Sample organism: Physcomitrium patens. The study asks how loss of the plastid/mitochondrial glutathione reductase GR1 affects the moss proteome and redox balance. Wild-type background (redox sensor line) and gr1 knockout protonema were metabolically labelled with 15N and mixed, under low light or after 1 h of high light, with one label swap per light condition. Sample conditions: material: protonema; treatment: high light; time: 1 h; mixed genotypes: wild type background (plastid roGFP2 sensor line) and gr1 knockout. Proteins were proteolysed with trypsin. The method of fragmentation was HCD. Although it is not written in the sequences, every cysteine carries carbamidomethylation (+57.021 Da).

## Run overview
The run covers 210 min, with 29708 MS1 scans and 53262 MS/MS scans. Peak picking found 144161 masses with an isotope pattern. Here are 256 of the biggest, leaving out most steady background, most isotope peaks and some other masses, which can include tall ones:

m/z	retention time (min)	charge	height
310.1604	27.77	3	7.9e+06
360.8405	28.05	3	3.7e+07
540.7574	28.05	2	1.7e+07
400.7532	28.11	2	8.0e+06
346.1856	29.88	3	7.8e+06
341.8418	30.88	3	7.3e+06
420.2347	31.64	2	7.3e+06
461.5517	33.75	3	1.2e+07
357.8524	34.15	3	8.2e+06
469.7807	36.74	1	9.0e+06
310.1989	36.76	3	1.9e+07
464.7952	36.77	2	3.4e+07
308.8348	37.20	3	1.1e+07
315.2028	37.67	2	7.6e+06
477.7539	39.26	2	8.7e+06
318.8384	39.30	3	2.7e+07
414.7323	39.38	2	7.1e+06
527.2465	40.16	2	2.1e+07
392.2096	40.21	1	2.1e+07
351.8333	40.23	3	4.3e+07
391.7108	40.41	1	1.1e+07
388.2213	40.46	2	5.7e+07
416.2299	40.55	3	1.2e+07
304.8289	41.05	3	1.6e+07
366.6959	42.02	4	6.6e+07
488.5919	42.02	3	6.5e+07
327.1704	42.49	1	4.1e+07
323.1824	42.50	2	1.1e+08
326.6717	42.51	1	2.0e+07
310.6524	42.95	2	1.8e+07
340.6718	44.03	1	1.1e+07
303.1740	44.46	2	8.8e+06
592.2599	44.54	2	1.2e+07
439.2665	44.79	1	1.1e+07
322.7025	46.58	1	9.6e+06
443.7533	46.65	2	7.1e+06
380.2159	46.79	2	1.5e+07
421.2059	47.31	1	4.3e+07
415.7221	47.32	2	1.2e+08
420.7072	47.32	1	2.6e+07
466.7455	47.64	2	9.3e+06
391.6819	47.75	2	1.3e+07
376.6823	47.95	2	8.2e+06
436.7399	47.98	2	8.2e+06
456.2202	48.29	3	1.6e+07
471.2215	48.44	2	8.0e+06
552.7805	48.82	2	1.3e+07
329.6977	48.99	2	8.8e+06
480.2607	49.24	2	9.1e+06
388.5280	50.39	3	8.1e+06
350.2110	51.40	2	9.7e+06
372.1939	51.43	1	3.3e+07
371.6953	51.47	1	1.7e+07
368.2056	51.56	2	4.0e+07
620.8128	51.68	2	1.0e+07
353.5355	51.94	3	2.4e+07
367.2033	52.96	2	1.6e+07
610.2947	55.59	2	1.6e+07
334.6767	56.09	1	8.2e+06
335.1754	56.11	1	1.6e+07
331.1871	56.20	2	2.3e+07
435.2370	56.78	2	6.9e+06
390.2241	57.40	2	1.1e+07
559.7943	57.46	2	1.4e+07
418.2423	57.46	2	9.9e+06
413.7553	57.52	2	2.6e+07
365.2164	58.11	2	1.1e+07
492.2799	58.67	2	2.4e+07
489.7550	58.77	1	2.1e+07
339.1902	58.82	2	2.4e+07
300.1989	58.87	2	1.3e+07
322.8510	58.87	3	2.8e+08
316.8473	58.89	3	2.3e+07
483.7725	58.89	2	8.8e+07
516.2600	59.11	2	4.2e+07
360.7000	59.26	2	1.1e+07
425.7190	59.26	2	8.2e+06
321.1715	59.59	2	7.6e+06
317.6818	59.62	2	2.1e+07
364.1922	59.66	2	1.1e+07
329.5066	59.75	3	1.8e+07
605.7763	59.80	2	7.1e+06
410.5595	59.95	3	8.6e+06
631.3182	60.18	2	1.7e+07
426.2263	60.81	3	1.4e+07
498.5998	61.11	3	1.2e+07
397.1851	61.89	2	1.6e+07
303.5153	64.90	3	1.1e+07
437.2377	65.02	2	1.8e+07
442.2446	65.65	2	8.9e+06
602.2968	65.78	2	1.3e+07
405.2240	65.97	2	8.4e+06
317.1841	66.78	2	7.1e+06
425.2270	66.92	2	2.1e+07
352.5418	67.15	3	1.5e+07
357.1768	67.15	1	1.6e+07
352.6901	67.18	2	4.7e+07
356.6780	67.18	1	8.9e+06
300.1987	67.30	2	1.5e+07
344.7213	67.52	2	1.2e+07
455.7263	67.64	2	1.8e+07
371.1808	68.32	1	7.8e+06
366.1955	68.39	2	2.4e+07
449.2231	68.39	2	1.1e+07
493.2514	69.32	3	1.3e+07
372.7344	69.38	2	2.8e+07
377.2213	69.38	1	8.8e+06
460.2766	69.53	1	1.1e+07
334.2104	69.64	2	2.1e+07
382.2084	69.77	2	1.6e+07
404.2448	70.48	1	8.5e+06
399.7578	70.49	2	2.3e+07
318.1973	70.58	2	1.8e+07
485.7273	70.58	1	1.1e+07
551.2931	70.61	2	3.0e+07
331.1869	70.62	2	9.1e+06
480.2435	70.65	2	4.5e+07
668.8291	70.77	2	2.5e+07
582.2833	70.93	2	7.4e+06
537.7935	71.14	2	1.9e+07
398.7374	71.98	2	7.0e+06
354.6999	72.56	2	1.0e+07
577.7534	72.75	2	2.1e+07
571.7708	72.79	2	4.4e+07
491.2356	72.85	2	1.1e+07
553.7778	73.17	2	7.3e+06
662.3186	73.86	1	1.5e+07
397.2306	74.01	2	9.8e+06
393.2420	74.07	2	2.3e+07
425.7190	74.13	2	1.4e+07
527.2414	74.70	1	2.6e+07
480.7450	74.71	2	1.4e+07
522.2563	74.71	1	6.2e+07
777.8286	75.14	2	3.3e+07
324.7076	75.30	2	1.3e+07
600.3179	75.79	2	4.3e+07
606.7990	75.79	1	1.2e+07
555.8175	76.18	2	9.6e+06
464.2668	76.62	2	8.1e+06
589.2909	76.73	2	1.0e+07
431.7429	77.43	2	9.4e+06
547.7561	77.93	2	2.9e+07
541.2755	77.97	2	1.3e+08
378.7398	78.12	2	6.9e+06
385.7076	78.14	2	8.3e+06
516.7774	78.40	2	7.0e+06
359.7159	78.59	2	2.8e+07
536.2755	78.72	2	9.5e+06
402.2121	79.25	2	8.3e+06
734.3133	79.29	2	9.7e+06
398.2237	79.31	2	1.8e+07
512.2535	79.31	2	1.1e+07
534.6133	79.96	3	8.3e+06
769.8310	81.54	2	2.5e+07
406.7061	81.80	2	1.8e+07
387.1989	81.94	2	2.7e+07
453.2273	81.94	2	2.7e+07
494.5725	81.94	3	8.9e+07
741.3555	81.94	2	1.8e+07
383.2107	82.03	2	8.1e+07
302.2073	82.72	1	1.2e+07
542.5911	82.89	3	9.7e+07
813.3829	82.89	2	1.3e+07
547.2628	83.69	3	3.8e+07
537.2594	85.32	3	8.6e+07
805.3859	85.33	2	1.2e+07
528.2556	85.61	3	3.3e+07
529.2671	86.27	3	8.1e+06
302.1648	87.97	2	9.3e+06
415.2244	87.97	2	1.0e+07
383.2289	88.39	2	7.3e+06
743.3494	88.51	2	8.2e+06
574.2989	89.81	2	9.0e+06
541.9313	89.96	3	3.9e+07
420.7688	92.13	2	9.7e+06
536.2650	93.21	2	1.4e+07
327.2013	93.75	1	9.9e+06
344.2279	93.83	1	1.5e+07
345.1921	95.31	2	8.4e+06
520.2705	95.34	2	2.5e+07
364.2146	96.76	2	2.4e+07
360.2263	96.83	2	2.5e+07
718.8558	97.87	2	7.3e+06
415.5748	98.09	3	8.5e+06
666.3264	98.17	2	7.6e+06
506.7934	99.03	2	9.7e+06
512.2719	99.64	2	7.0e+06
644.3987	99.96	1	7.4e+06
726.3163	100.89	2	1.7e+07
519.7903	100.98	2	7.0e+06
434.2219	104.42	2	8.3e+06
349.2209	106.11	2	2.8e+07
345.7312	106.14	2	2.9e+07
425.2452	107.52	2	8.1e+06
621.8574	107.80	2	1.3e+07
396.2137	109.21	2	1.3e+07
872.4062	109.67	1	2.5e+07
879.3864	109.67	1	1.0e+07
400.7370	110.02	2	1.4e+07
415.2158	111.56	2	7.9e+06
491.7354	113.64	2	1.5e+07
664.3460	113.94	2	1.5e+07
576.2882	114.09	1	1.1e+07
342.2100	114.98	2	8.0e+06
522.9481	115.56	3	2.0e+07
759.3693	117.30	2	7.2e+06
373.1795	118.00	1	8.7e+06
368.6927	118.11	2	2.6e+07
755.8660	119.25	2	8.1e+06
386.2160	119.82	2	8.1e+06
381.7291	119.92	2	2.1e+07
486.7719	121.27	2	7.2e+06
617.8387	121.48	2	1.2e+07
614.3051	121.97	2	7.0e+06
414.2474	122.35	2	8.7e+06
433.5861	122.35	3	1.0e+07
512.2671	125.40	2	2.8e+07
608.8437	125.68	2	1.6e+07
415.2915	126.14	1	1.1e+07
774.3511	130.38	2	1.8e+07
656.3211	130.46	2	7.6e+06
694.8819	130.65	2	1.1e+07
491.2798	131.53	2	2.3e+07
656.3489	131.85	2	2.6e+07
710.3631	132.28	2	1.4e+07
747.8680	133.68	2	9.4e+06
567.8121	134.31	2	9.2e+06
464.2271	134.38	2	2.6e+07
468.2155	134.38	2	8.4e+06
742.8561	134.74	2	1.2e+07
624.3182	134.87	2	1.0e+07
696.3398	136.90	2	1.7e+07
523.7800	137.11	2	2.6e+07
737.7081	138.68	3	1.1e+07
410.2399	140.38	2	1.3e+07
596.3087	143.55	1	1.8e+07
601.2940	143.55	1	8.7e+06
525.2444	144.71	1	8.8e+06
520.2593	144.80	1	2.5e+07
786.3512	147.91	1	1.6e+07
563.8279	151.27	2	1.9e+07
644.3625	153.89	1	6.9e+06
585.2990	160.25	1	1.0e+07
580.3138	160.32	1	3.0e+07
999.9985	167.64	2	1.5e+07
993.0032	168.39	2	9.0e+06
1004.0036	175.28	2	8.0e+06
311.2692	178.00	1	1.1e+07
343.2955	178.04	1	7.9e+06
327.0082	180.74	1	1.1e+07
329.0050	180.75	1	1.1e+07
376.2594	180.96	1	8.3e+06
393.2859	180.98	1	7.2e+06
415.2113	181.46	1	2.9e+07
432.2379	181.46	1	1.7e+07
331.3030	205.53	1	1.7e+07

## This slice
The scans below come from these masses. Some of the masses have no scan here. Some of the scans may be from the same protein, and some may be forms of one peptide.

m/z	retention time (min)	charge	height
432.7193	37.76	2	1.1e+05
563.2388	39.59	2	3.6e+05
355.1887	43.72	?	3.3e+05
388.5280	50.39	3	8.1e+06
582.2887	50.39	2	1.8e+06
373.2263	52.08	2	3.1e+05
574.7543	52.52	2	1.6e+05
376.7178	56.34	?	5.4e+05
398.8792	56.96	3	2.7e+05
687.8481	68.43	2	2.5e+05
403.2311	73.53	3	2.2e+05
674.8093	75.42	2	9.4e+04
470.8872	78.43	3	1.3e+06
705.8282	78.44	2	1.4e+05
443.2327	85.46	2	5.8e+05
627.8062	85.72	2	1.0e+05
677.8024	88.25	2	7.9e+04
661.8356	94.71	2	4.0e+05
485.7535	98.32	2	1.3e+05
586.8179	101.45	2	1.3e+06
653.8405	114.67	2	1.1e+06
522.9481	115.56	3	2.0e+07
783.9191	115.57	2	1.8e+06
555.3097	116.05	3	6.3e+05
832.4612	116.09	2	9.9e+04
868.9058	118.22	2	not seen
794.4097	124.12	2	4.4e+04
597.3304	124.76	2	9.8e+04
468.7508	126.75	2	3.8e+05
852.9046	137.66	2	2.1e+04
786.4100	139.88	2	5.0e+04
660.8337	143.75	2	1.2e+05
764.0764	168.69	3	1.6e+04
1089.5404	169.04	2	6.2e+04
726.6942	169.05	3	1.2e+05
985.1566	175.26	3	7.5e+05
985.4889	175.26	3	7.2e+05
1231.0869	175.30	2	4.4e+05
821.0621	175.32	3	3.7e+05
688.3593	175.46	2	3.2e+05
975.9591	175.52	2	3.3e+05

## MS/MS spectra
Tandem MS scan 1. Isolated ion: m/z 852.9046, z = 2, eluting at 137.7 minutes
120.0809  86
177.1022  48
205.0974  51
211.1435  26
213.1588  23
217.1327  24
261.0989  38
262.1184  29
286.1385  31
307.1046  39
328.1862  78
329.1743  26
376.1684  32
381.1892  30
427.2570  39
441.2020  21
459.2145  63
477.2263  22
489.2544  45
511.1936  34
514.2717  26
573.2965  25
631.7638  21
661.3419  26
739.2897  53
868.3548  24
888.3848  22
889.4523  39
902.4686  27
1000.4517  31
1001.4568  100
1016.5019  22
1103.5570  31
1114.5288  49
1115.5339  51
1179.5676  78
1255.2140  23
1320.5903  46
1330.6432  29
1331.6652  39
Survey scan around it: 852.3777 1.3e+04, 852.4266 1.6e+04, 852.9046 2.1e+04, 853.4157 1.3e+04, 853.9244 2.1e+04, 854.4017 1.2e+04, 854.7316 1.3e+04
Peaks accounted for:
ion	m/z
y4	514.2717
y5	661.3419
y7	889.4523
y9	1103.5570
y11	1320.5903
b3	286.1385
immonium F	120.0809
Peptide candidates: {"GDIVGCDVVEFNPQR": 0.90}
Source protein: arginase (LOC112282873, A0A7I4DX40)
Looks chimeric with: VLDVVYNASNNELVR, 2+, precursor 852.95. Ions: b2 213.1588, b3 328.1862, b4 427.2570, y8 902.4686, y10 1179.5676

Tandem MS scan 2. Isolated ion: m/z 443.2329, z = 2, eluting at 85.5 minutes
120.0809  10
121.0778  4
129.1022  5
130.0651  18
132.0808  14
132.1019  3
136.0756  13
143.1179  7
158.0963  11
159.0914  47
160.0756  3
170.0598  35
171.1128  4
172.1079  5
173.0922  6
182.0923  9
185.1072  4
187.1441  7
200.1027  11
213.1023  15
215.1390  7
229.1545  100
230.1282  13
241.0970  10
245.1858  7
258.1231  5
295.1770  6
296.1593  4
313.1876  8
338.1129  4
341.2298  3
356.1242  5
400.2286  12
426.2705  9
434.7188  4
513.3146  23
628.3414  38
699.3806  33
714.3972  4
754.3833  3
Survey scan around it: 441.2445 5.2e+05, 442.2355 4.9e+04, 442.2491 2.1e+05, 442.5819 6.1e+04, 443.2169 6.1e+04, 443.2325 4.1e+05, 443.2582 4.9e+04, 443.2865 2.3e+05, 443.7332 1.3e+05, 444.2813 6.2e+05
Peaks accounted for:
ion	m/z
y2	173.0922
y4	400.2286
y5	513.3146
y6	628.3414
y7	699.3806
b2	258.1231
a2	230.1282
parent-NH3^2+	434.7188
IAR internal	341.2298
immonium W	159.0914
Peptide candidates: {"WADIARPG": 0.99}
Source protein: Chlorophyll a-b binding protein, chloroplastic (LOC112287541, A0A2K1K0D5)

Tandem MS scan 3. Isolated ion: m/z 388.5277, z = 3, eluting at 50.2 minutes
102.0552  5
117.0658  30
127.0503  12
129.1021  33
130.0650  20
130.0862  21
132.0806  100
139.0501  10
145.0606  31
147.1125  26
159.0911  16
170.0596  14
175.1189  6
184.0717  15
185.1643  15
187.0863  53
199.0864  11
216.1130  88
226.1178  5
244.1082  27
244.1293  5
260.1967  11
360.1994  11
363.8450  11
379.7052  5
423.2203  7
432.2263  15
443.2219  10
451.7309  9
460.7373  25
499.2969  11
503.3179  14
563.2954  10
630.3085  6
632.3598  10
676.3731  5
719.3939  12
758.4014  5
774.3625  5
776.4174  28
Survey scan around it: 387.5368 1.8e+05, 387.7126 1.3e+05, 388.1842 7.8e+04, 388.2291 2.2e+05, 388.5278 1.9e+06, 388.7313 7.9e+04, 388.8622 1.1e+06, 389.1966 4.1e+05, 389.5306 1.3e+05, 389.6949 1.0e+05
Peaks accounted for:
ion	m/z
y1	147.1125
y2	260.1967
y4	503.3179
y5	632.3598
y6	719.3939
y6^2+	360.1994
y7	776.4174
y8^2+	432.2263
y9^2+	460.7373
b2	244.1082
y1-H2O	129.1021
y1-NH3	130.0862
y7-H2O	758.4014
y7-H2O^2+	379.7052
y8-H2O^2+	423.2203
y9-H2O^2+	451.7309
a2	216.1130
GS-CO internal	117.0658
GS-H2O internal	127.0503
GS internal	145.0606
DK internal	244.1293
immonium E	102.0552
immonium W	159.0911
Peptide candidates: {"GWGSGSEDKLK": 0.99}
Source protein: Chlorophyll a-b binding protein, chloroplastic (LOC112287541, A0A2K1K0D5)

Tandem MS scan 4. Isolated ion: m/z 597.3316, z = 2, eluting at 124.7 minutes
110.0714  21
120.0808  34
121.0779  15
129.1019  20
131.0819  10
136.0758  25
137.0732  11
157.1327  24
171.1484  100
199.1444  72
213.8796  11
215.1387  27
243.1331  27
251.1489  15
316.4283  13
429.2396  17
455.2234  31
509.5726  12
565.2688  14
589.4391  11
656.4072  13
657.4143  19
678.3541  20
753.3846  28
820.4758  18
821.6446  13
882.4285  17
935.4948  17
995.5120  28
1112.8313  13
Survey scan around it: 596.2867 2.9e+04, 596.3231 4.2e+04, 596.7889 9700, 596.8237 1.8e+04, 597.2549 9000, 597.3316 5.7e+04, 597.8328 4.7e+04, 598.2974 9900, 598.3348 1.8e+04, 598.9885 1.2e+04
Peaks accounted for:
ion	m/z
y4	455.2234
y7	753.3846
y8	882.4285
y9	995.5120
b2	199.1444
y5-H2O	565.2688
a2	171.1484
LE-CO internal	215.1387
LE internal	243.1331
HL internal	251.1489
immonium H	110.0714
Peptide candidates: {"VVLEVAQHLGE": 0.90}
Source protein: ATP synthase subunit beta (LOC112283663, A0A2K1KEA8)

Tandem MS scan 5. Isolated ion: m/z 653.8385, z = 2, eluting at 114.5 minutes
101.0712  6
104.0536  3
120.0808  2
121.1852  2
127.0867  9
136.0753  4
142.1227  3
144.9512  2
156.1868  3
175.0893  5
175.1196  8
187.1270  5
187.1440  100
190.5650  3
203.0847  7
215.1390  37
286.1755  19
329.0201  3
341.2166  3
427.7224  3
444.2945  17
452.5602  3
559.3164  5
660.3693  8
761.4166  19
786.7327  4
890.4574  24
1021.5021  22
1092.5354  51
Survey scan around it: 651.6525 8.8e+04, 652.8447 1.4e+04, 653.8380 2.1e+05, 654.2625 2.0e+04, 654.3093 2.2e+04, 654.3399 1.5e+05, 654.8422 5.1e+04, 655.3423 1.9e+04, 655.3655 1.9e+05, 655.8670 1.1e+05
Peaks accounted for:
ion	m/z
y1	175.1196
y4	444.2945
y5	559.3164
y6	660.3693
y7	761.4166
y8	890.4574
y9	1021.5021
y10	1092.5354
b2	215.1390
b3	286.1755
a2	187.1440
AM-CO internal	175.0893
AM internal	203.0847
immonium M	104.0536
Peptide candidates: {"TIAMETTDGLVR": 0.99}
Source protein: ATP synthase subunit beta (LOC112283663, A0A2K1KEA8)

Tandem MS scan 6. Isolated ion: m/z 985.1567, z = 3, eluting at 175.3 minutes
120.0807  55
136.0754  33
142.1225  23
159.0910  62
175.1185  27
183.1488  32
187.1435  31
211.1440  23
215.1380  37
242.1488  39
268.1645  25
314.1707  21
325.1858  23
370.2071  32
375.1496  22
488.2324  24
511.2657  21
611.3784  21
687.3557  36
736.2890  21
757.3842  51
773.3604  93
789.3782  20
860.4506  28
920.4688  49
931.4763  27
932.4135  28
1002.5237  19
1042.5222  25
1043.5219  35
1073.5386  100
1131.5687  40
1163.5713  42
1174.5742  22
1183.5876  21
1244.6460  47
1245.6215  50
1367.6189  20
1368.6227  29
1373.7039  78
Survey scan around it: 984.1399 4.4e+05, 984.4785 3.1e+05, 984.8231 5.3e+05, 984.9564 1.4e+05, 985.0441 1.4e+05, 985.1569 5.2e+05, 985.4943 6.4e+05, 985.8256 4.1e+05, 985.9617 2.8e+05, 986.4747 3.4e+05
Peaks accounted for:
ion	m/z
y9	920.4688
y11	1163.5713
y13	1373.7039
y13^2+	687.3557
y20^2+	1073.5386
y22^2+	1183.5876
b2	215.1380
b5	488.2324
b12	1131.5687
y22-H2O^2+	1174.5742
b8-H2O	789.3782
a2	187.1435
PL-CO internal	183.1488
PL internal	211.1440
PLG internal	268.1645
PGGL internal	325.1858
TGTD internal	375.1496
PGGLW internal	511.2657
immonium F	120.0807
immonium Y	136.0754
immonium W	159.0910
Peptide candidates: {"LTGTDVGYPGGLWFDPLGWGSGSEDKLK as its M+1 isotope": 0.90}
Source protein: Chlorophyll a-b binding protein, chloroplastic (LOC112287541, A0A2K1K0D5)

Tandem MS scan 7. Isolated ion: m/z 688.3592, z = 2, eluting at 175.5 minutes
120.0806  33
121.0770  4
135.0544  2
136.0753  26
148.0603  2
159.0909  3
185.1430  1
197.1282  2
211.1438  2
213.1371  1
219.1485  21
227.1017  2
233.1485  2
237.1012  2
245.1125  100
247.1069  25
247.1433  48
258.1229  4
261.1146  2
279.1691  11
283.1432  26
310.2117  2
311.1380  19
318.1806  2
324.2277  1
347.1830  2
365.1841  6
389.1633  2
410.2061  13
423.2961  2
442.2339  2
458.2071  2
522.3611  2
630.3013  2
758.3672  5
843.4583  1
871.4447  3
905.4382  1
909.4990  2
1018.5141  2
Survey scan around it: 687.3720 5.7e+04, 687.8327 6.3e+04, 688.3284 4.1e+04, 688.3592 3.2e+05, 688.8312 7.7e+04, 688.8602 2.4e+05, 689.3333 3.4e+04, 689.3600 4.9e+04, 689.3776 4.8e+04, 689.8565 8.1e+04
Peaks accounted for:
ion	m/z
y1	148.0603
y2	245.1125
b2	258.1229
b3	389.1633
b6	630.3013
b8	758.3672
b9	871.4447
b10	1018.5141
y2-H2O	227.1017
IP internal	211.1438
GIF internal	318.1806
immonium F	120.0806
immonium W	159.0909
Peptide candidates: {"WAMLGAAGIFIPE": 0.99}
Source protein: Chlorophyll a-b binding protein, chloroplastic (LOC112287541, A0A2K1K0D5)

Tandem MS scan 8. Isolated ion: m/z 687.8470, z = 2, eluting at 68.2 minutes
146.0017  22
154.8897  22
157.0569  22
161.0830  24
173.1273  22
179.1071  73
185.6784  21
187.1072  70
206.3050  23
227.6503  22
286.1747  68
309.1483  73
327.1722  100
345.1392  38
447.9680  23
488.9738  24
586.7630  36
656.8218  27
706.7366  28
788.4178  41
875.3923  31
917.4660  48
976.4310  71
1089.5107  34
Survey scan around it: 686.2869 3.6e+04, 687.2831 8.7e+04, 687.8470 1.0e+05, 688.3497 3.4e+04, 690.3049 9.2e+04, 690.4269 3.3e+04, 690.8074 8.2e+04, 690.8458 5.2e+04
Peaks accounted for:
ion	m/z
y7	875.3923
y8	976.4310
y9	1089.5107
b2	187.1072
b3	286.1747
Peptide candidates: {"SVVLTEEEGQQR": 0.90}
Source protein: arginase (LOC112282873, A0A7I4DX40)

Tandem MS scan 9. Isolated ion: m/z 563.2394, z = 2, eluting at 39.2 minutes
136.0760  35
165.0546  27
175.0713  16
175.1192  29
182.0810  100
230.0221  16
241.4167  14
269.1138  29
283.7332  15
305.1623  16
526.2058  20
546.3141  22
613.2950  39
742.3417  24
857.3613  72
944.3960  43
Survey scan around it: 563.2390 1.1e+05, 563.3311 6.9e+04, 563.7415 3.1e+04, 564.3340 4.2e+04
Peaks accounted for:
ion	m/z
y1	182.0810
y2	269.1138
b5	613.2950
b6	742.3417
b7	857.3613
b8	944.3960
immonium Y	136.0760
Peptide candidates: {"RPETEEDSY": 0.99}
Source protein: ACT domain-containing protein (LOC112292706, A0A2K1JCN7)

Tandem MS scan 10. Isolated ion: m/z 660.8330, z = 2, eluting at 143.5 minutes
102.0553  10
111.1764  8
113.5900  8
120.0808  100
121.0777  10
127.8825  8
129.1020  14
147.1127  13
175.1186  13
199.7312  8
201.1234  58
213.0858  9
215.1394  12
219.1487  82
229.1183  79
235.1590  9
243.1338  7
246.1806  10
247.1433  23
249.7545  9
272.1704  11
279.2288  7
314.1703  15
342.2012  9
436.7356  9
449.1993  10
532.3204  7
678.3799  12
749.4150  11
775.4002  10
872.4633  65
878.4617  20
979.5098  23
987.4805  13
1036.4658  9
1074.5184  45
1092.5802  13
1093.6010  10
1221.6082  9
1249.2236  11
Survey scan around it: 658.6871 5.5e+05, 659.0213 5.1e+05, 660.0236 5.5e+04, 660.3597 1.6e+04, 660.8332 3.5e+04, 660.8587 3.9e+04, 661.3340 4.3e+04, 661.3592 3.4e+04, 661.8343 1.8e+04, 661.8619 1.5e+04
Peaks accounted for:
ion	m/z
y1	175.1186
y2	272.1704
y4	532.3204
y6	775.4002
y7	872.4633
y7^2+	436.7356
y8	987.4805
y9	1074.5184
y10	1221.6082
b2	247.1433
b4	449.1993
a2	219.1487
DP internal	213.0858
immonium F	120.0808
Peptide candidates: {"VFSDPDQFLPR": 0.99}
Source protein: Allene oxide synthase (aos, Q8L6G2)
Looks chimeric with: VELTEAADFVVK, 2+, precursor 660.86. Ions: y1 147.1127, b2 229.1183, y2 246.1806, b3 342.2012, y6 678.3799, y7 749.4150, y8 878.4617, y9 979.5098

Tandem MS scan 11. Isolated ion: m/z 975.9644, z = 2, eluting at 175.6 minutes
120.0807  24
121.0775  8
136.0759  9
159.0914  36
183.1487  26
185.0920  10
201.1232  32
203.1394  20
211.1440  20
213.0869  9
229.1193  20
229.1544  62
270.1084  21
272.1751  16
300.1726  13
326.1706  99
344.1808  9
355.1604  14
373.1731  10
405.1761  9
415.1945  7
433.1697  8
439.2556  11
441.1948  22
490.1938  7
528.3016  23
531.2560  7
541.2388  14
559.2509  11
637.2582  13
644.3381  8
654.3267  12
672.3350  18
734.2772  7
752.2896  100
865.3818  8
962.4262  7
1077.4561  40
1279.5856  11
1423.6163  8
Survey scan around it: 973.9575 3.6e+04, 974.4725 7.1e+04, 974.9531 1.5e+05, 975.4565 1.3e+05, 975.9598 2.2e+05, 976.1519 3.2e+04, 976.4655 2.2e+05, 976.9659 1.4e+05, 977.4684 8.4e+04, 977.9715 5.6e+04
Peaks accounted for:
ion	m/z
y2	203.1394
y5	528.3016
y12	1279.5856
b2	300.1726
b3	415.1945
b5	559.2509
b6	672.3350
b13	1423.6163
b5-H2O	541.2388
b6-H2O	654.3267
a2	272.1751
a5	531.2560
a6	644.3381
PGD internal	270.1084
DPL internal	326.1706
LDGS internal	373.1731
PGDY internal	433.1697
PLDL internal	439.2556
DPLD internal	441.1948
PGDYG internal	490.1938
PGDYGF internal	637.2582
immonium F	120.0807
immonium Y	136.0759
immonium W	159.0914
Peptide candidates: {"WLDGSLPGDYGFDPLDLA": 0.90}
Source protein: Chlorophyll a-b binding protein, chloroplastic (LOC112287541, A0A2K1K0D5)

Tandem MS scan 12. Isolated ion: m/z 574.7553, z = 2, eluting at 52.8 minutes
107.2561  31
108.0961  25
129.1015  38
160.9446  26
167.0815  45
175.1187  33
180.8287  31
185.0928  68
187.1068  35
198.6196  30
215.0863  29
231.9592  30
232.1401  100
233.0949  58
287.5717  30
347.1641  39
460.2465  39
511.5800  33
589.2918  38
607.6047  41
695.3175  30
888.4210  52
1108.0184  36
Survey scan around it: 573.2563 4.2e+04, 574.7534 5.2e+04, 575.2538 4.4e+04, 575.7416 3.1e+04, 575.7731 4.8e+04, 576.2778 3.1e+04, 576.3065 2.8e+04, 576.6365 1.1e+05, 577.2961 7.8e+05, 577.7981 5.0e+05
Peaks accounted for:
ion	m/z
y1	175.1187
y2	232.1401
y3	347.1641
y4	460.2465
y5	589.2918
y8	888.4210
a2	233.0949
Peptide candidates: {"EMNGQELDGR": 0.99}
Source protein: Glycine-rich RNA binding protein (PpGRP1, Q8LPB2)

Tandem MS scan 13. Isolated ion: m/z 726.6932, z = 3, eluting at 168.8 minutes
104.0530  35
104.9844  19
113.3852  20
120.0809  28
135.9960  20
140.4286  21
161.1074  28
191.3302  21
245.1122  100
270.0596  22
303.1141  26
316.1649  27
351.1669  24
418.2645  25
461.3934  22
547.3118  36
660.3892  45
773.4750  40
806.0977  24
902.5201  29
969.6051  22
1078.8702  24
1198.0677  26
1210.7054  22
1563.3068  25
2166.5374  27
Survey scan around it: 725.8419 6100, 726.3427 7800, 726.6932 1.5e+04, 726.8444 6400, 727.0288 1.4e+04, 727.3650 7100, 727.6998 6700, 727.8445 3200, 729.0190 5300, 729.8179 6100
Peaks accounted for:
ion	m/z
y4	418.2645
y5	547.3118
y6	660.3892
y7	773.4750
y8	902.5201
b4-H2O	351.1669
PAF internal	316.1649
immonium M	104.0530
immonium F	120.0809
Peptide candidates: {"EAPAFVDQGTEMEILETGIK": 0.90}
Source protein: ATP synthase subunit beta (LOC112283663, A0A2K1KEA8)

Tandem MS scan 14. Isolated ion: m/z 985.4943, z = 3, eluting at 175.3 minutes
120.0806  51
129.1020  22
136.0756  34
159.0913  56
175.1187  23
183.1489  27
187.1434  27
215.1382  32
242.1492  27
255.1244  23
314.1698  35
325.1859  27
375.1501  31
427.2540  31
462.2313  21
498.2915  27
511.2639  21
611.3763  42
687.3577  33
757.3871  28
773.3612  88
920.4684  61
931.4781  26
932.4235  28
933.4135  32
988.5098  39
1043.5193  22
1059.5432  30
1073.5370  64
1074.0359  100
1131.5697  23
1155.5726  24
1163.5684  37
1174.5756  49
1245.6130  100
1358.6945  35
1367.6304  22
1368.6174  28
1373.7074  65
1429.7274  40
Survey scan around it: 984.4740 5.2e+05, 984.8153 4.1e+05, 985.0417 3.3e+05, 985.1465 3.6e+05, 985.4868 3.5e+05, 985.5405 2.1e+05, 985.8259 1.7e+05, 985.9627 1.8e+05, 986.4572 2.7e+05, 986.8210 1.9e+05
Peaks accounted for:
ion	m/z
y9	920.4684
y11	1163.5684
y13	1373.7074
y13^2+	687.3577
y20^2+	1073.5370
b2	215.1382
b12	1131.5697
y1-H2O	129.1020
y22-H2O^2+	1174.5756
a2	187.1434
PGGL internal	325.1859
TGTD internal	375.1501
PGGLW internal	511.2639
immonium F	120.0806
immonium Y	136.0756
immonium W	159.0913
y20^2+ 13C	1074.0359
Peptide candidates: {"LTGTDVGYPGGLWFDPLGWGSGSEDKLK as its M+2 isotope": 0.60}
Source protein: Chlorophyll a-b binding protein, chloroplastic (LOC112287541, A0A2K1K0D5), if the peptide is right

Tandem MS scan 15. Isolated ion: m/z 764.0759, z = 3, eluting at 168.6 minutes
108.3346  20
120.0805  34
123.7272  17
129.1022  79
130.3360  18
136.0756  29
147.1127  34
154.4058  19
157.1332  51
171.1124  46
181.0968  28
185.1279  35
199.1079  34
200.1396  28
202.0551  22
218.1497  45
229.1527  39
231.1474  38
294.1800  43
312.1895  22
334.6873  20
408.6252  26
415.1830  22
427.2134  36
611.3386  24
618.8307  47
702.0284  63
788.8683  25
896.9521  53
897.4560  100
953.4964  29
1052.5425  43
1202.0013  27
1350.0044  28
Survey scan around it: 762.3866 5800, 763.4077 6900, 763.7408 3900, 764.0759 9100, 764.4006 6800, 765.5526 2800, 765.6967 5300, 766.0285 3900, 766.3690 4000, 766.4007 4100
Peaks accounted for:
ion	m/z
y1	147.1127
y2	218.1497
y11^2+	618.8307
y17^2+	896.9521
y18^2+	953.4964
y20^3+	702.0284
b2	185.1279
b6	611.3386
y1-H2O	129.1022
y2-H2O	200.1396
a2	157.1332
PTL-H2O internal	294.1800
PTL internal	312.1895
immonium F	120.0805
y17^2+ 13C	897.4560
Peptide candidates: {"LAPTLDALAADFKDDSDVVIAK as its M+2 isotope": 0.90}
Source protein: Protein disulfide-isomerase (LOC112292886, A0A7I4AY08)

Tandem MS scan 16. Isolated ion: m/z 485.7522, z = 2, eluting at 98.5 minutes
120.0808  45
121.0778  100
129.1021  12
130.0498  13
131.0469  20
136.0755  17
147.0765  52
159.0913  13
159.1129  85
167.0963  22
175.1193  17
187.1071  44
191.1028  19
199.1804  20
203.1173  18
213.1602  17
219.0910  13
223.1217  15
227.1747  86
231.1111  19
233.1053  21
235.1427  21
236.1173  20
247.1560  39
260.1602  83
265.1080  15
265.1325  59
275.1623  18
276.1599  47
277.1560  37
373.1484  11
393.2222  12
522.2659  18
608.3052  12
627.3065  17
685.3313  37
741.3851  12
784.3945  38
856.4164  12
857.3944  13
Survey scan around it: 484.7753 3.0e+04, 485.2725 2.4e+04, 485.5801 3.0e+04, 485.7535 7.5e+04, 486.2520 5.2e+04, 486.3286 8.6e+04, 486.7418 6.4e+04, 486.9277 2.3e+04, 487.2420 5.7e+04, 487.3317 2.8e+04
Peaks accounted for:
ion	m/z
y1	175.1193
y3	393.2222
y4	522.2659
y5	685.3313
y6	784.3945
b2	187.1071
a2	159.1129
immonium F	120.0808
immonium Y	136.0755
Peptide candidates: {"SVVYEAFR": 0.90}
Source protein: Allene oxide synthase (aos, Q8L6G2)

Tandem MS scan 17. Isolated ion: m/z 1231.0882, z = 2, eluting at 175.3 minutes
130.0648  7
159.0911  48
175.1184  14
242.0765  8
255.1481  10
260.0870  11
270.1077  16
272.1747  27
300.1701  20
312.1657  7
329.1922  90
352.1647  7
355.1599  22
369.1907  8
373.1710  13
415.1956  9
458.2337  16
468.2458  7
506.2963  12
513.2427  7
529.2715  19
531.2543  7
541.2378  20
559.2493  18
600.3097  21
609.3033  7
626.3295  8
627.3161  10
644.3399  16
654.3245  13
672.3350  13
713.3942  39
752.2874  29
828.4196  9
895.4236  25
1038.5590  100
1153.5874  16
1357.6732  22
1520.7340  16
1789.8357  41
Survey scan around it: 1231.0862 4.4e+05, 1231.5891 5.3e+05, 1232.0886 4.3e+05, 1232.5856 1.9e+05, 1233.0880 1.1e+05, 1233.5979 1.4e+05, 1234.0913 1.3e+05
Against scan 11, this peptide measures about 510.25 Da heavier. Recurring here: that scan's b2, b3, b5 and b6. Moved by the same mass: that scan's y2 to 713.3942 (y7 here), y5 to 1038.5590 (y10 here), y12 to 1789.8357 (y17 here).
Peaks accounted for:
ion	m/z
y1	175.1184
y3	329.1922
y4	458.2337
y5	529.2715
y6	600.3097
y7	713.3942
y8	828.4196
y10	1038.5590
y11	1153.5874
y13	1357.6732
y14	1520.7340
y17	1789.8357
y17^2+	895.4236
b2	300.1701
b3	415.1956
b5	559.2493
b6	672.3350
y3-NH3	312.1657
b5-H2O	541.2378
b6-H2O	654.3245
a2	272.1747
a5	531.2543
a6	644.3399
DGS-H2O internal	242.0765
DGS internal	260.0870
PGD internal	270.1077
AEPG internal	355.1599
LDGS internal	373.1710
immonium W	159.0911
Peptide candidates: {"WLDGSLPGDYGFDPLDLAAEPGR": 0.99}
Source protein: Chlorophyll a-b binding protein, chloroplastic (LOC112287541, A0A2K1K0D5)

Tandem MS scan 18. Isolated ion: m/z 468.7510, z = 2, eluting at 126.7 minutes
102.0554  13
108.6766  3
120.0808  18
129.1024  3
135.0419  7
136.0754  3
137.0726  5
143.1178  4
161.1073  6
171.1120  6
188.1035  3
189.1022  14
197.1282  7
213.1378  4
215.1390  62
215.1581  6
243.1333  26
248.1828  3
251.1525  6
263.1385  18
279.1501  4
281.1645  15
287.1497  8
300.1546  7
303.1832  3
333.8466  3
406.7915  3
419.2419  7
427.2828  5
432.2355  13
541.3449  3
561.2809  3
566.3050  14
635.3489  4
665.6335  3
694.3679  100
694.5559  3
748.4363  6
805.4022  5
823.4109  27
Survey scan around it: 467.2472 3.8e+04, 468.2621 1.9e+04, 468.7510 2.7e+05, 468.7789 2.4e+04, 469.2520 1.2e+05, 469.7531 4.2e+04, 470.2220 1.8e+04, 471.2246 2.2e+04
Peaks accounted for:
ion	m/z
y2	263.1385
y3	419.2419
y4	566.3050
y6	694.3679
y7	823.4109
b2	243.1333
b3	300.1546
y7-H2O	805.4022
a2	215.1390
GAFR internal	432.2355
immonium E	102.0554
immonium F	120.0808
Peptide candidates: {"LEGAFRPF": 0.99}
Source protein: Glycine-rich RNA binding protein (PpGRP1, Q8LPB2)

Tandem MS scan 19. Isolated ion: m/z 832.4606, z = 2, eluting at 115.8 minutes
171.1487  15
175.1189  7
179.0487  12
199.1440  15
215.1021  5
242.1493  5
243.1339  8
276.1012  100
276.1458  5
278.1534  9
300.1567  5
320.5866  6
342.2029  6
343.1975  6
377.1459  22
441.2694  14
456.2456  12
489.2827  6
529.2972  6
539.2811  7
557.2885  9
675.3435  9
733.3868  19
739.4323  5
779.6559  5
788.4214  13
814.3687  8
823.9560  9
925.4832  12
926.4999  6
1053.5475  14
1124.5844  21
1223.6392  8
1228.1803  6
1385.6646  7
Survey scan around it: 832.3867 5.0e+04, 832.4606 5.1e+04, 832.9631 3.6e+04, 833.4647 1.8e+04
Against scan 4, the neutral mass is about 470.26 Da heavier. Shared peaks include that scan's b2. Moved by the same mass: that scan's y4 to 925.4832 (y8 here), y7 to 1223.6392 (y11 here).
Peaks accounted for:
ion	m/z
y1	175.1189
y4	489.2827
y6	675.3435
y7	788.4214
y8	925.4832
y9	1053.5475
y10	1124.5844
y11	1223.6392
y13^2+	733.3868
b2	199.1440
b4	441.2694
b7	739.4323
a2	171.1487
parent-NH3^2+	823.9560
EVA internal	300.1567
VLE internal	342.2029
Peptide candidates: {"VVLEVAQHLGENTVR": 0.99}
Source protein: ATP synthase subunit beta (LOC112283663, A0A2K1KEA8)

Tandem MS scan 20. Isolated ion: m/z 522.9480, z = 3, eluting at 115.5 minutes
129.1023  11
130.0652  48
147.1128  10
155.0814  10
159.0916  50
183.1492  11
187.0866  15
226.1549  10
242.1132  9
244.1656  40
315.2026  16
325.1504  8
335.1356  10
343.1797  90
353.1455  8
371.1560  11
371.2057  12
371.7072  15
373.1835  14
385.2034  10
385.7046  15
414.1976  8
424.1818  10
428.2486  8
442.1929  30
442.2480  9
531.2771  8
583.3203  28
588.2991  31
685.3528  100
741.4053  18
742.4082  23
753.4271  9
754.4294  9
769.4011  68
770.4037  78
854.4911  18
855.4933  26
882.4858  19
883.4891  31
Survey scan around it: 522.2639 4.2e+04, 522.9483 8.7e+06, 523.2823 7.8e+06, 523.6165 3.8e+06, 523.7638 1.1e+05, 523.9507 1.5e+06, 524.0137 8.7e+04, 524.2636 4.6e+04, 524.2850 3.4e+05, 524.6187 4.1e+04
Peaks accounted for:
ion	m/z
y1	147.1128
y2	244.1656
y3	315.2026
y5	531.2771
y6	588.2991
y7	685.3528
y7^2+	343.1797
b3	373.1835
b5	583.3203
b6	769.4011
b6^2+	385.2034
b7	882.4858
y1-H2O	129.1023
y2-H2O	226.1549
a6	741.4053
a7	854.4911
PG internal	155.0814
PGS internal	242.1132
PGSE internal	371.1560
PGSEA internal	442.1929
immonium W	159.0916
Peptide candidates: {"TDRPLWLPGSEAPK": 0.99}
Source protein: Chlorophyll a-b binding protein, chloroplastic (LOC112287541, A0A2K1K0D5)

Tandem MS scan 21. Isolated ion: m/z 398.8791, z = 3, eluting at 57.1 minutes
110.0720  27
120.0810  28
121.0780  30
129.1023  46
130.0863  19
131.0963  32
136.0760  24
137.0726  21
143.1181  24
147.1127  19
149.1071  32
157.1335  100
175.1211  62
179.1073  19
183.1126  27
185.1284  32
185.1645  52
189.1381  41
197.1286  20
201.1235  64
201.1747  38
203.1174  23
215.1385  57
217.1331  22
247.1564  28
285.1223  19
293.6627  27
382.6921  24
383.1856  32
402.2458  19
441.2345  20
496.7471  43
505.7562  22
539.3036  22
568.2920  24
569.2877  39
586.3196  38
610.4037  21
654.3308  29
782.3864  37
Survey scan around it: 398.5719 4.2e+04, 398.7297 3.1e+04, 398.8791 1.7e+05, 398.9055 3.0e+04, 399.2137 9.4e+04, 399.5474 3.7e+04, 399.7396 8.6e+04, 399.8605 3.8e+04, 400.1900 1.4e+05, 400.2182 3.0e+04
Peaks accounted for:
ion	m/z
y1	175.1211
y3	402.2458
y4	539.3036
y5	654.3308
y6	782.3864
y7^2+	441.2345
y8^2+	505.7562
b2	185.1284
y6-H2O^2+	382.6921
y6-NH3^2+	383.1856
y8-H2O^2+	496.7471
a2	157.1335
immonium H	110.0720
Peptide candidates: {"ALEVQDHNLR": 0.99}
Source protein: ATP synthase subunit beta (LOC112283663, A0A2K1KEA8)

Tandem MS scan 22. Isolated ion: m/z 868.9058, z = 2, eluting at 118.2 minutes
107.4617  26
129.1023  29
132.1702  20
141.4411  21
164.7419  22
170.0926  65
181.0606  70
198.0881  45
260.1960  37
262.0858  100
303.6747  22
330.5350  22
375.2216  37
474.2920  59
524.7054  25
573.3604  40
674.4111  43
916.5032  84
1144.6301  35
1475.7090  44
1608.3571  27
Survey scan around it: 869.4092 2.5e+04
Peaks accounted for:
ion	m/z
y2	260.1960
y3	375.2216
y4	474.2920
y5	573.3604
y6	674.4111
y8	916.5032
y10	1144.6301
y13	1475.7090
b2	262.0858
y1-H2O	129.1023
b2-CH4SO	198.0881
Peptide candidates: {"NM(ox)SDEDINQTVVDLK": 0.99}
Source protein: Large ribosomal subunit protein uL29c (LOC112292477, A0A2K1JDX7)

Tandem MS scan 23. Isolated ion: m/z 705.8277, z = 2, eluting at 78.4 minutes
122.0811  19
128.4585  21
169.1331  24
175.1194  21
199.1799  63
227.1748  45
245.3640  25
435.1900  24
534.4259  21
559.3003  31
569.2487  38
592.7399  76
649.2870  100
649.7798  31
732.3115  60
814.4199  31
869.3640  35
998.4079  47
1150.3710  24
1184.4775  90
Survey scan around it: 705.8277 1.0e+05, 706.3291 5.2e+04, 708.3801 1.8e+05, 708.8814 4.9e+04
Peaks accounted for:
ion	m/z
y1	175.1194
y4	569.2487
y5	732.3115
y6	869.3640
y6^2+	435.1900
y7	998.4079
y9	1184.4775
y9^2+	592.7399
y10^2+	649.2870
b2	227.1748
a2	199.1799
Peptide candidates: {"ILGEEHYYCAR": 0.99}
Source protein: ATP synthase subunit beta (LOC112283663, A0A2K1KEA8)

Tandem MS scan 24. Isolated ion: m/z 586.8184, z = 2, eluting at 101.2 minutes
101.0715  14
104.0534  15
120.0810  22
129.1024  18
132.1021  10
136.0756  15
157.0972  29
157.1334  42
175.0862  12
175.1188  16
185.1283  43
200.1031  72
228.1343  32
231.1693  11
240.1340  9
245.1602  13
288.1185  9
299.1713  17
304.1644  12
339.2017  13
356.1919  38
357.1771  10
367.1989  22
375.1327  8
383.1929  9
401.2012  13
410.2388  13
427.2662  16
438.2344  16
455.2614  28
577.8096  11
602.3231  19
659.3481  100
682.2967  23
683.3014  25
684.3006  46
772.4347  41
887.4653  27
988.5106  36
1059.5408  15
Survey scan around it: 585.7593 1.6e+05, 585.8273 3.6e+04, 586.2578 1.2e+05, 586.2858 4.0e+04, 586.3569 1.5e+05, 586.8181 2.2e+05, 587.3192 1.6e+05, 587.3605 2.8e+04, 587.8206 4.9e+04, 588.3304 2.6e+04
Peaks accounted for:
ion	m/z
y1	175.1188
y2	304.1644
y5	602.3231
y6	659.3481
y7	772.4347
y8	887.4653
y9	988.5106
y10	1059.5408
b2	185.1283
b4	401.2012
b4-H2O	383.1929
a2	157.1334
parent-H2O^2+	577.8096
LGG internal	228.1343
ATD internal	288.1185
GLQ internal	299.1713
GGLQ internal	356.1919
immonium Q	101.0715
Peptide candidates: {"LATDLGGLQER": 0.99}
Source protein: ATP synthase subunit beta (LOC112283663, A0A2K1KEA8)

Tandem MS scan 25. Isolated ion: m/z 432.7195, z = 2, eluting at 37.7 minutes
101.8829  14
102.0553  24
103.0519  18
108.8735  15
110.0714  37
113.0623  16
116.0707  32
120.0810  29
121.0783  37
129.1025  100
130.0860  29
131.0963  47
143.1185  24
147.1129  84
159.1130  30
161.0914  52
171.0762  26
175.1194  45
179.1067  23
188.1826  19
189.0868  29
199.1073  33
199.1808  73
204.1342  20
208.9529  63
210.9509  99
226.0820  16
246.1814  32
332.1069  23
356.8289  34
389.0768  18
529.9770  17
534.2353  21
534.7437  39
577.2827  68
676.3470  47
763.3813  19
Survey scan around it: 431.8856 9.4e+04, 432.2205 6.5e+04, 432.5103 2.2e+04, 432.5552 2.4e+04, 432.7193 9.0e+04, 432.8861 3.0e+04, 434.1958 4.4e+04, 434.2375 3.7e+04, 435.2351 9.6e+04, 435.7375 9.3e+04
Peaks accounted for:
ion	m/z
y1	147.1129
y2	246.1814
y5	577.2827
y6	676.3470
y7	763.3813
b2	189.0868
y1-H2O	129.1025
y1-NH3	130.0860
b2-H2O	171.0762
a2	161.0914
SDE internal	332.1069
immonium E	102.0553
Peptide candidates: {"TSVSDEVK": 0.99}
Source protein: Allene oxide synthase (aos, Q8L6G2)

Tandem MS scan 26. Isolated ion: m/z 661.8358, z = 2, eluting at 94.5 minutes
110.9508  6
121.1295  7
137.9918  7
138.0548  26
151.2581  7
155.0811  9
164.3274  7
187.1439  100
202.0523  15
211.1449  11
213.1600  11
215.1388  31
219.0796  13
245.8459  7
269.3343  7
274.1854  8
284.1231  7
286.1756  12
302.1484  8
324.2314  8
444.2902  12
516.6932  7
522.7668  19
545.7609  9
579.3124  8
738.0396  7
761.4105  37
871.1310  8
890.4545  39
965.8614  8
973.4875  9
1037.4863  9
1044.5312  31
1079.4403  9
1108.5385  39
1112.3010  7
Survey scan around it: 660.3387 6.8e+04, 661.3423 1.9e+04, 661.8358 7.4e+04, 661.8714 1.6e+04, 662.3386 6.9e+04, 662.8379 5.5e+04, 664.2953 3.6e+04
Compared with scan 5, this peptide measures about 15.99 Da heavier. Shared peaks include scan 5's b2, b3, y4, y7 and y8. Moved by the same mass: scan 5's y9 to 1037.4863, y10 to 1108.5385.
Peaks accounted for:
ion	m/z
y2	274.1854
y4	444.2902
y7	761.4105
y8	890.4545
y9	1037.4863
y10	1108.5385
b2	215.1388
b3	286.1756
y9-CH4SO	973.4875
y10-CH4SO	1044.5312
y10-H2O^2+	545.7609
a2	187.1439
LV internal	213.1600
AM(ox) internal	219.0796
Peptide candidates: {"TIAM(ox)ETTDGLVR": 0.99}
Source protein: ATP synthase subunit beta (LOC112283663, A0A2K1KEA8)

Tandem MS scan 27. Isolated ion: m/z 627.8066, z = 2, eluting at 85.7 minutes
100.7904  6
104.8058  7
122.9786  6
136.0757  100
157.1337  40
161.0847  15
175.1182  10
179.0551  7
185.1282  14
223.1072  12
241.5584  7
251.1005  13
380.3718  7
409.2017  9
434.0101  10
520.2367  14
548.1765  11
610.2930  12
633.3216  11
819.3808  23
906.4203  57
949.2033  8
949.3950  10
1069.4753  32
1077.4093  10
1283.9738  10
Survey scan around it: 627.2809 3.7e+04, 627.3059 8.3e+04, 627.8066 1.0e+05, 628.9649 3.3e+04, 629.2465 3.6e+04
Peaks accounted for:
ion	m/z
y1	175.1182
y4	520.2367
y5	633.3216
y7	819.3808
y8	906.4203
y9	1069.4753
b2	185.1282
a2	157.1337
YS-CO internal	223.1072
YS internal	251.1005
immonium Y	136.0757
Peptide candidates: {"ALYSGEIESER as its M+1 isotope": 0.99}
Source protein: SLH domain-containing protein (LOC112275888, A0A2K1IK87)

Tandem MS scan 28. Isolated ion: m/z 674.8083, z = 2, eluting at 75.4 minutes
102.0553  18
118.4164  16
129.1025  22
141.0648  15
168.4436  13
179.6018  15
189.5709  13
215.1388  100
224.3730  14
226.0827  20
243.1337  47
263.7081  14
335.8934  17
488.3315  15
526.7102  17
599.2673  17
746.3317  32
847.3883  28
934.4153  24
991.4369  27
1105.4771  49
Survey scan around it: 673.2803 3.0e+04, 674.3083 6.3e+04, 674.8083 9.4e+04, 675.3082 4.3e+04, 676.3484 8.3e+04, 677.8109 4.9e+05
Peaks accounted for:
ion	m/z
y5	599.2673
y6	746.3317
y7	847.3883
y8	934.4153
y9	991.4369
y10	1105.4771
b2	243.1337
y1-H2O	129.1025
a2	215.1388
immonium E	102.0553
Peptide candidates: {"LENGSTFDSSYK as its M+1 isotope": 0.99}
Source protein: peptidylprolyl isomerase (LOC112287365, A0A2K1L6P4)

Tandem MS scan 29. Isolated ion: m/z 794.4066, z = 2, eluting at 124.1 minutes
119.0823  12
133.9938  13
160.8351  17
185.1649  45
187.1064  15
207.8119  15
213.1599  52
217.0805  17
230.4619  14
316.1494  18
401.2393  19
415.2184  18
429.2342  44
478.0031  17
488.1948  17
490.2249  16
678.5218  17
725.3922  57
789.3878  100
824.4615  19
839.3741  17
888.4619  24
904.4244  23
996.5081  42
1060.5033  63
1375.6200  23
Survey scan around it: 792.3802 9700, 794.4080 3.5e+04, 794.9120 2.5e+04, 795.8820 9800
Peaks accounted for:
ion	m/z
y6	789.3878
y7	888.4619
y9	1060.5033
b2	213.1599
b4	429.2342
y6-CH4SO	725.3922
y7-CH4SO	824.4615
y9-CH4SO	996.5081
a2	185.1649
a4	401.2393
TD internal	217.0805
TDV internal	316.1494
Peptide candidates: {"VLTDVGDVPIQEM(ox)R": 0.90}
Source protein: arginase (LOC112282873, A0A7I4DX40)

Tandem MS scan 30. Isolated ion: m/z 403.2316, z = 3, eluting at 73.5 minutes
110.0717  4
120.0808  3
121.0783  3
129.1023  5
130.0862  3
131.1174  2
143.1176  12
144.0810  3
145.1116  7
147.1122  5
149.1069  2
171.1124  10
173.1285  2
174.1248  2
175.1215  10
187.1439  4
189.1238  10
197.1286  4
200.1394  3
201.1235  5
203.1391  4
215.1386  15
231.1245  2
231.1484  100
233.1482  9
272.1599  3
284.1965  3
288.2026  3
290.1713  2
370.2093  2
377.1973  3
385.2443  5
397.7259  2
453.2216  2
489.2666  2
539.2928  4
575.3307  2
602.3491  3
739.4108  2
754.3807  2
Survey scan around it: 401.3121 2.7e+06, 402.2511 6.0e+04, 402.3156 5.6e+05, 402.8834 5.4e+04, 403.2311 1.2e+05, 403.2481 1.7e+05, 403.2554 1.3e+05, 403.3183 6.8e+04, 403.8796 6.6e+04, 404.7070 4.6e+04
Peaks accounted for:
ion	m/z
y1	147.1122
y5	489.2666
y6	602.3491
y7	739.4108
y7^2+	370.2093
y1-H2O	129.1023
y1-NH3	130.0862
y10-NH3^2+	539.2928
immonium H	110.0717
Peptide candidates: {"LQNLHLGEGVK": 0.90}
Source protein: arginase (LOC112282873, A0A7I4DX40)

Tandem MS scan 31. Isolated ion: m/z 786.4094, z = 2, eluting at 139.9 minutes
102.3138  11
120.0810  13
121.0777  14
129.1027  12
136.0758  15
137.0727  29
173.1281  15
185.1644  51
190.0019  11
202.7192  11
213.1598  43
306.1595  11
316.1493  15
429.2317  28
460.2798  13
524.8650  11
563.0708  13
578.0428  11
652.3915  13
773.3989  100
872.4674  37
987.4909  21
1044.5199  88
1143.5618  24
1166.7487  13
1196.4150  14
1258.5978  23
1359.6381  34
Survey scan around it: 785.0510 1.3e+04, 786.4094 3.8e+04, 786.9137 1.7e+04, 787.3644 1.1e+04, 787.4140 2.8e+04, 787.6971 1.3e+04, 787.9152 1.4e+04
Compared with scan 29, this peptide measures about 15.99 Da lighter. Recurring here: scan 29's b2 and b4. Moved by the same mass: scan 29's y6 to 773.3989, y7 to 872.4674, y9 to 1044.5199.
Peaks accounted for:
ion	m/z
y2	306.1595
y6	773.3989
y7	872.4674
y8	987.4909
y9	1044.5199
y10	1143.5618
y11	1258.5978
y12	1359.6381
b2	213.1598
b4	429.2317
a2	185.1644
TDV internal	316.1493
Peptide candidates: {"VLTDVGDVPIQEMR": 0.99}
Source protein: arginase (LOC112282873, A0A7I4DX40)

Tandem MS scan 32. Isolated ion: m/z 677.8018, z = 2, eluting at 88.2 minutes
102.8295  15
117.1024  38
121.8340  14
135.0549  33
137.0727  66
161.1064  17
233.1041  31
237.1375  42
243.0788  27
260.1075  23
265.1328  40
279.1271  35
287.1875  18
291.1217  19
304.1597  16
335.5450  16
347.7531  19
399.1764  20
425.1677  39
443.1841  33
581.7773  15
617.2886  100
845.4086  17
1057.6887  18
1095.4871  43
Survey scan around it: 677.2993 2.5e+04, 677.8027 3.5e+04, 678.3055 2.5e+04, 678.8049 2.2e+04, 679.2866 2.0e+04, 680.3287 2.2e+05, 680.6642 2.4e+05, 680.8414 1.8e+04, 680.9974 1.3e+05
Peaks accounted for:
ion	m/z
y2	304.1597
y5	617.2886
y7	845.4086
y9	1095.4871
b2	260.1075
Peptide candidates: {"VCSYLDPSEER": 0.90}
Source protein: Allene oxide synthase (aos, Q8L6G2)

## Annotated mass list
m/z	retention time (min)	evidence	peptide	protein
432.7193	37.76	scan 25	TSVSDEVK	aos
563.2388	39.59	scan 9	RPETEEDSY	ACT domain-containing protein (A0A2K1JCN7)
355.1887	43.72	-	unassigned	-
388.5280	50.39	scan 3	GWGSGSEDKLK	Chlorophyll a-b binding protein, chloroplastic (A0A2K1K0D5)
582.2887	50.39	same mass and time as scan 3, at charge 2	GWGSGSEDKLK	Chlorophyll a-b binding protein, chloroplastic (A0A2K1K0D5)
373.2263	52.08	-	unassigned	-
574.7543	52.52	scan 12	EMNGQELDGR	PpGRP1
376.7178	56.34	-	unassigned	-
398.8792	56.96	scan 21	ALEVQDHNLR	ATP synthase subunit beta (A0A2K1KEA8)
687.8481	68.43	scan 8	SVVLTEEEGQQR	arginase (A0A7I4DX40)
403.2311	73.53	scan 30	LQNLHLGEGVK	arginase (A0A7I4DX40)
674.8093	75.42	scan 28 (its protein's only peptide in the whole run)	LENGSTFDSSYK as its M+1 isotope	peptidylprolyl isomerase (A0A2K1L6P4) (rests on one peptide)
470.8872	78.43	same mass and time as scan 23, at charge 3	ILGEEHYYCAR	ATP synthase subunit beta (A0A2K1KEA8)
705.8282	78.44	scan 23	ILGEEHYYCAR	ATP synthase subunit beta (A0A2K1KEA8)
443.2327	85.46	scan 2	WADIARPG	Chlorophyll a-b binding protein, chloroplastic (A0A2K1K0D5)
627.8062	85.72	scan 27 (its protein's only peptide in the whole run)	ALYSGEIESER as its M+1 isotope	SLH domain-containing protein (A0A2K1IK87) (rests on one peptide)
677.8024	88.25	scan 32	VCSYLDPSEER	aos
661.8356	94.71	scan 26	TIAM(ox)ETTDGLVR	ATP synthase subunit beta (A0A2K1KEA8)
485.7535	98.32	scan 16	SVVYEAFR	aos
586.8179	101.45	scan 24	LATDLGGLQER	ATP synthase subunit beta (A0A2K1KEA8)
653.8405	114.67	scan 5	TIAMETTDGLVR	ATP synthase subunit beta (A0A2K1KEA8)
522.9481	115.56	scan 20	TDRPLWLPGSEAPK	Chlorophyll a-b binding protein, chloroplastic (A0A2K1K0D5)
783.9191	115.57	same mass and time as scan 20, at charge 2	TDRPLWLPGSEAPK	Chlorophyll a-b binding protein, chloroplastic (A0A2K1K0D5)
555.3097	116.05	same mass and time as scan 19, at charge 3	VVLEVAQHLGENTVR	ATP synthase subunit beta (A0A2K1KEA8)
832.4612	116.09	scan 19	VVLEVAQHLGENTVR	ATP synthase subunit beta (A0A2K1KEA8)
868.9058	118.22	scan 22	NM(ox)SDEDINQTVVDLK	Large ribosomal subunit protein uL29c (A0A2K1JDX7)
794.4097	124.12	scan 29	VLTDVGDVPIQEM(ox)R	arginase (A0A7I4DX40)
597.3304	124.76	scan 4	VVLEVAQHLGE	ATP synthase subunit beta (A0A2K1KEA8)
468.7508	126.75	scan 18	LEGAFRPF	PpGRP1
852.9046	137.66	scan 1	GDIVGCDVVEFNPQR	arginase (A0A7I4DX40)
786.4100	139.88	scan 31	VLTDVGDVPIQEMR	arginase (A0A7I4DX40)
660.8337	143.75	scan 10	VFSDPDQFLPR	aos
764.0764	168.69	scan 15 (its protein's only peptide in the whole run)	LAPTLDALAADFKDDSDVVIAK as its M+2 isotope	Protein disulfide-isomerase (A0A7I4AY08) (rests on one peptide)
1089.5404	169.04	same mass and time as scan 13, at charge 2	EAPAFVDQGTEMEILETGIK	ATP synthase subunit beta (A0A2K1KEA8)
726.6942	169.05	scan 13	EAPAFVDQGTEMEILETGIK	ATP synthase subunit beta (A0A2K1KEA8)
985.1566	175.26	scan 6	LTGTDVGYPGGLWFDPLGWGSGSEDKLK as its M+1 isotope	Chlorophyll a-b binding protein, chloroplastic (A0A2K1K0D5)
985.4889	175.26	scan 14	LTGTDVGYPGGLWFDPLGWGSGSEDKLK as its M+2 isotope (uncertain)	Chlorophyll a-b binding protein, chloroplastic (A0A2K1K0D5), if the peptide is right
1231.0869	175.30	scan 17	WLDGSLPGDYGFDPLDLAAEPGR	Chlorophyll a-b binding protein, chloroplastic (A0A2K1K0D5)
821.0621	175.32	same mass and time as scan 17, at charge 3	WLDGSLPGDYGFDPLDLAAEPGR	Chlorophyll a-b binding protein, chloroplastic (A0A2K1K0D5)
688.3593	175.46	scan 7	WAMLGAAGIFIPE	Chlorophyll a-b binding protein, chloroplastic (A0A2K1K0D5)
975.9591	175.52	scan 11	WLDGSLPGDYGFDPLDLA	Chlorophyll a-b binding protein, chloroplastic (A0A2K1K0D5)

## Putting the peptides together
- Scans 1, 8, 29, 30 and 31: 4 peptides of arginase (LOC112282873, A0A7I4DX40). These scans cover residues 37-48, 126-139, 266-276 and 317-331 of its 362 residues.
- Scans 2, 3, 6, 7, 11, 17 and 20: 7 peptides of Chlorophyll a-b binding protein, chloroplastic (LOC112287541, A0A2K1K0D5). These scans cover residues 63-99, 113-125, 169-176 and 189-216 of its 289 residues. Scan 14 may belong here too.
- Scans 4, 5, 13, 19, 21, 23, 24 and 26: 7 peptides of ATP synthase subunit beta (LOC112283663, A0A2K1KEA8). These scans cover residues 108-144, 192-211, 360-370 and 437-447 of its 553 residues.
- Scans 10, 16, 25 and 32: 4 peptides of Allene oxide synthase (aos, Q8L6G2). These scans cover residues 109-119, 163-170, 336-343 and 389-399 of its 475 residues.
- Scans 12 and 18: 2 peptides of Glycine-rich RNA binding protein (PpGRP1, Q8LPB2). These scans cover residues 23-30 and 67-76 of its 162 residues.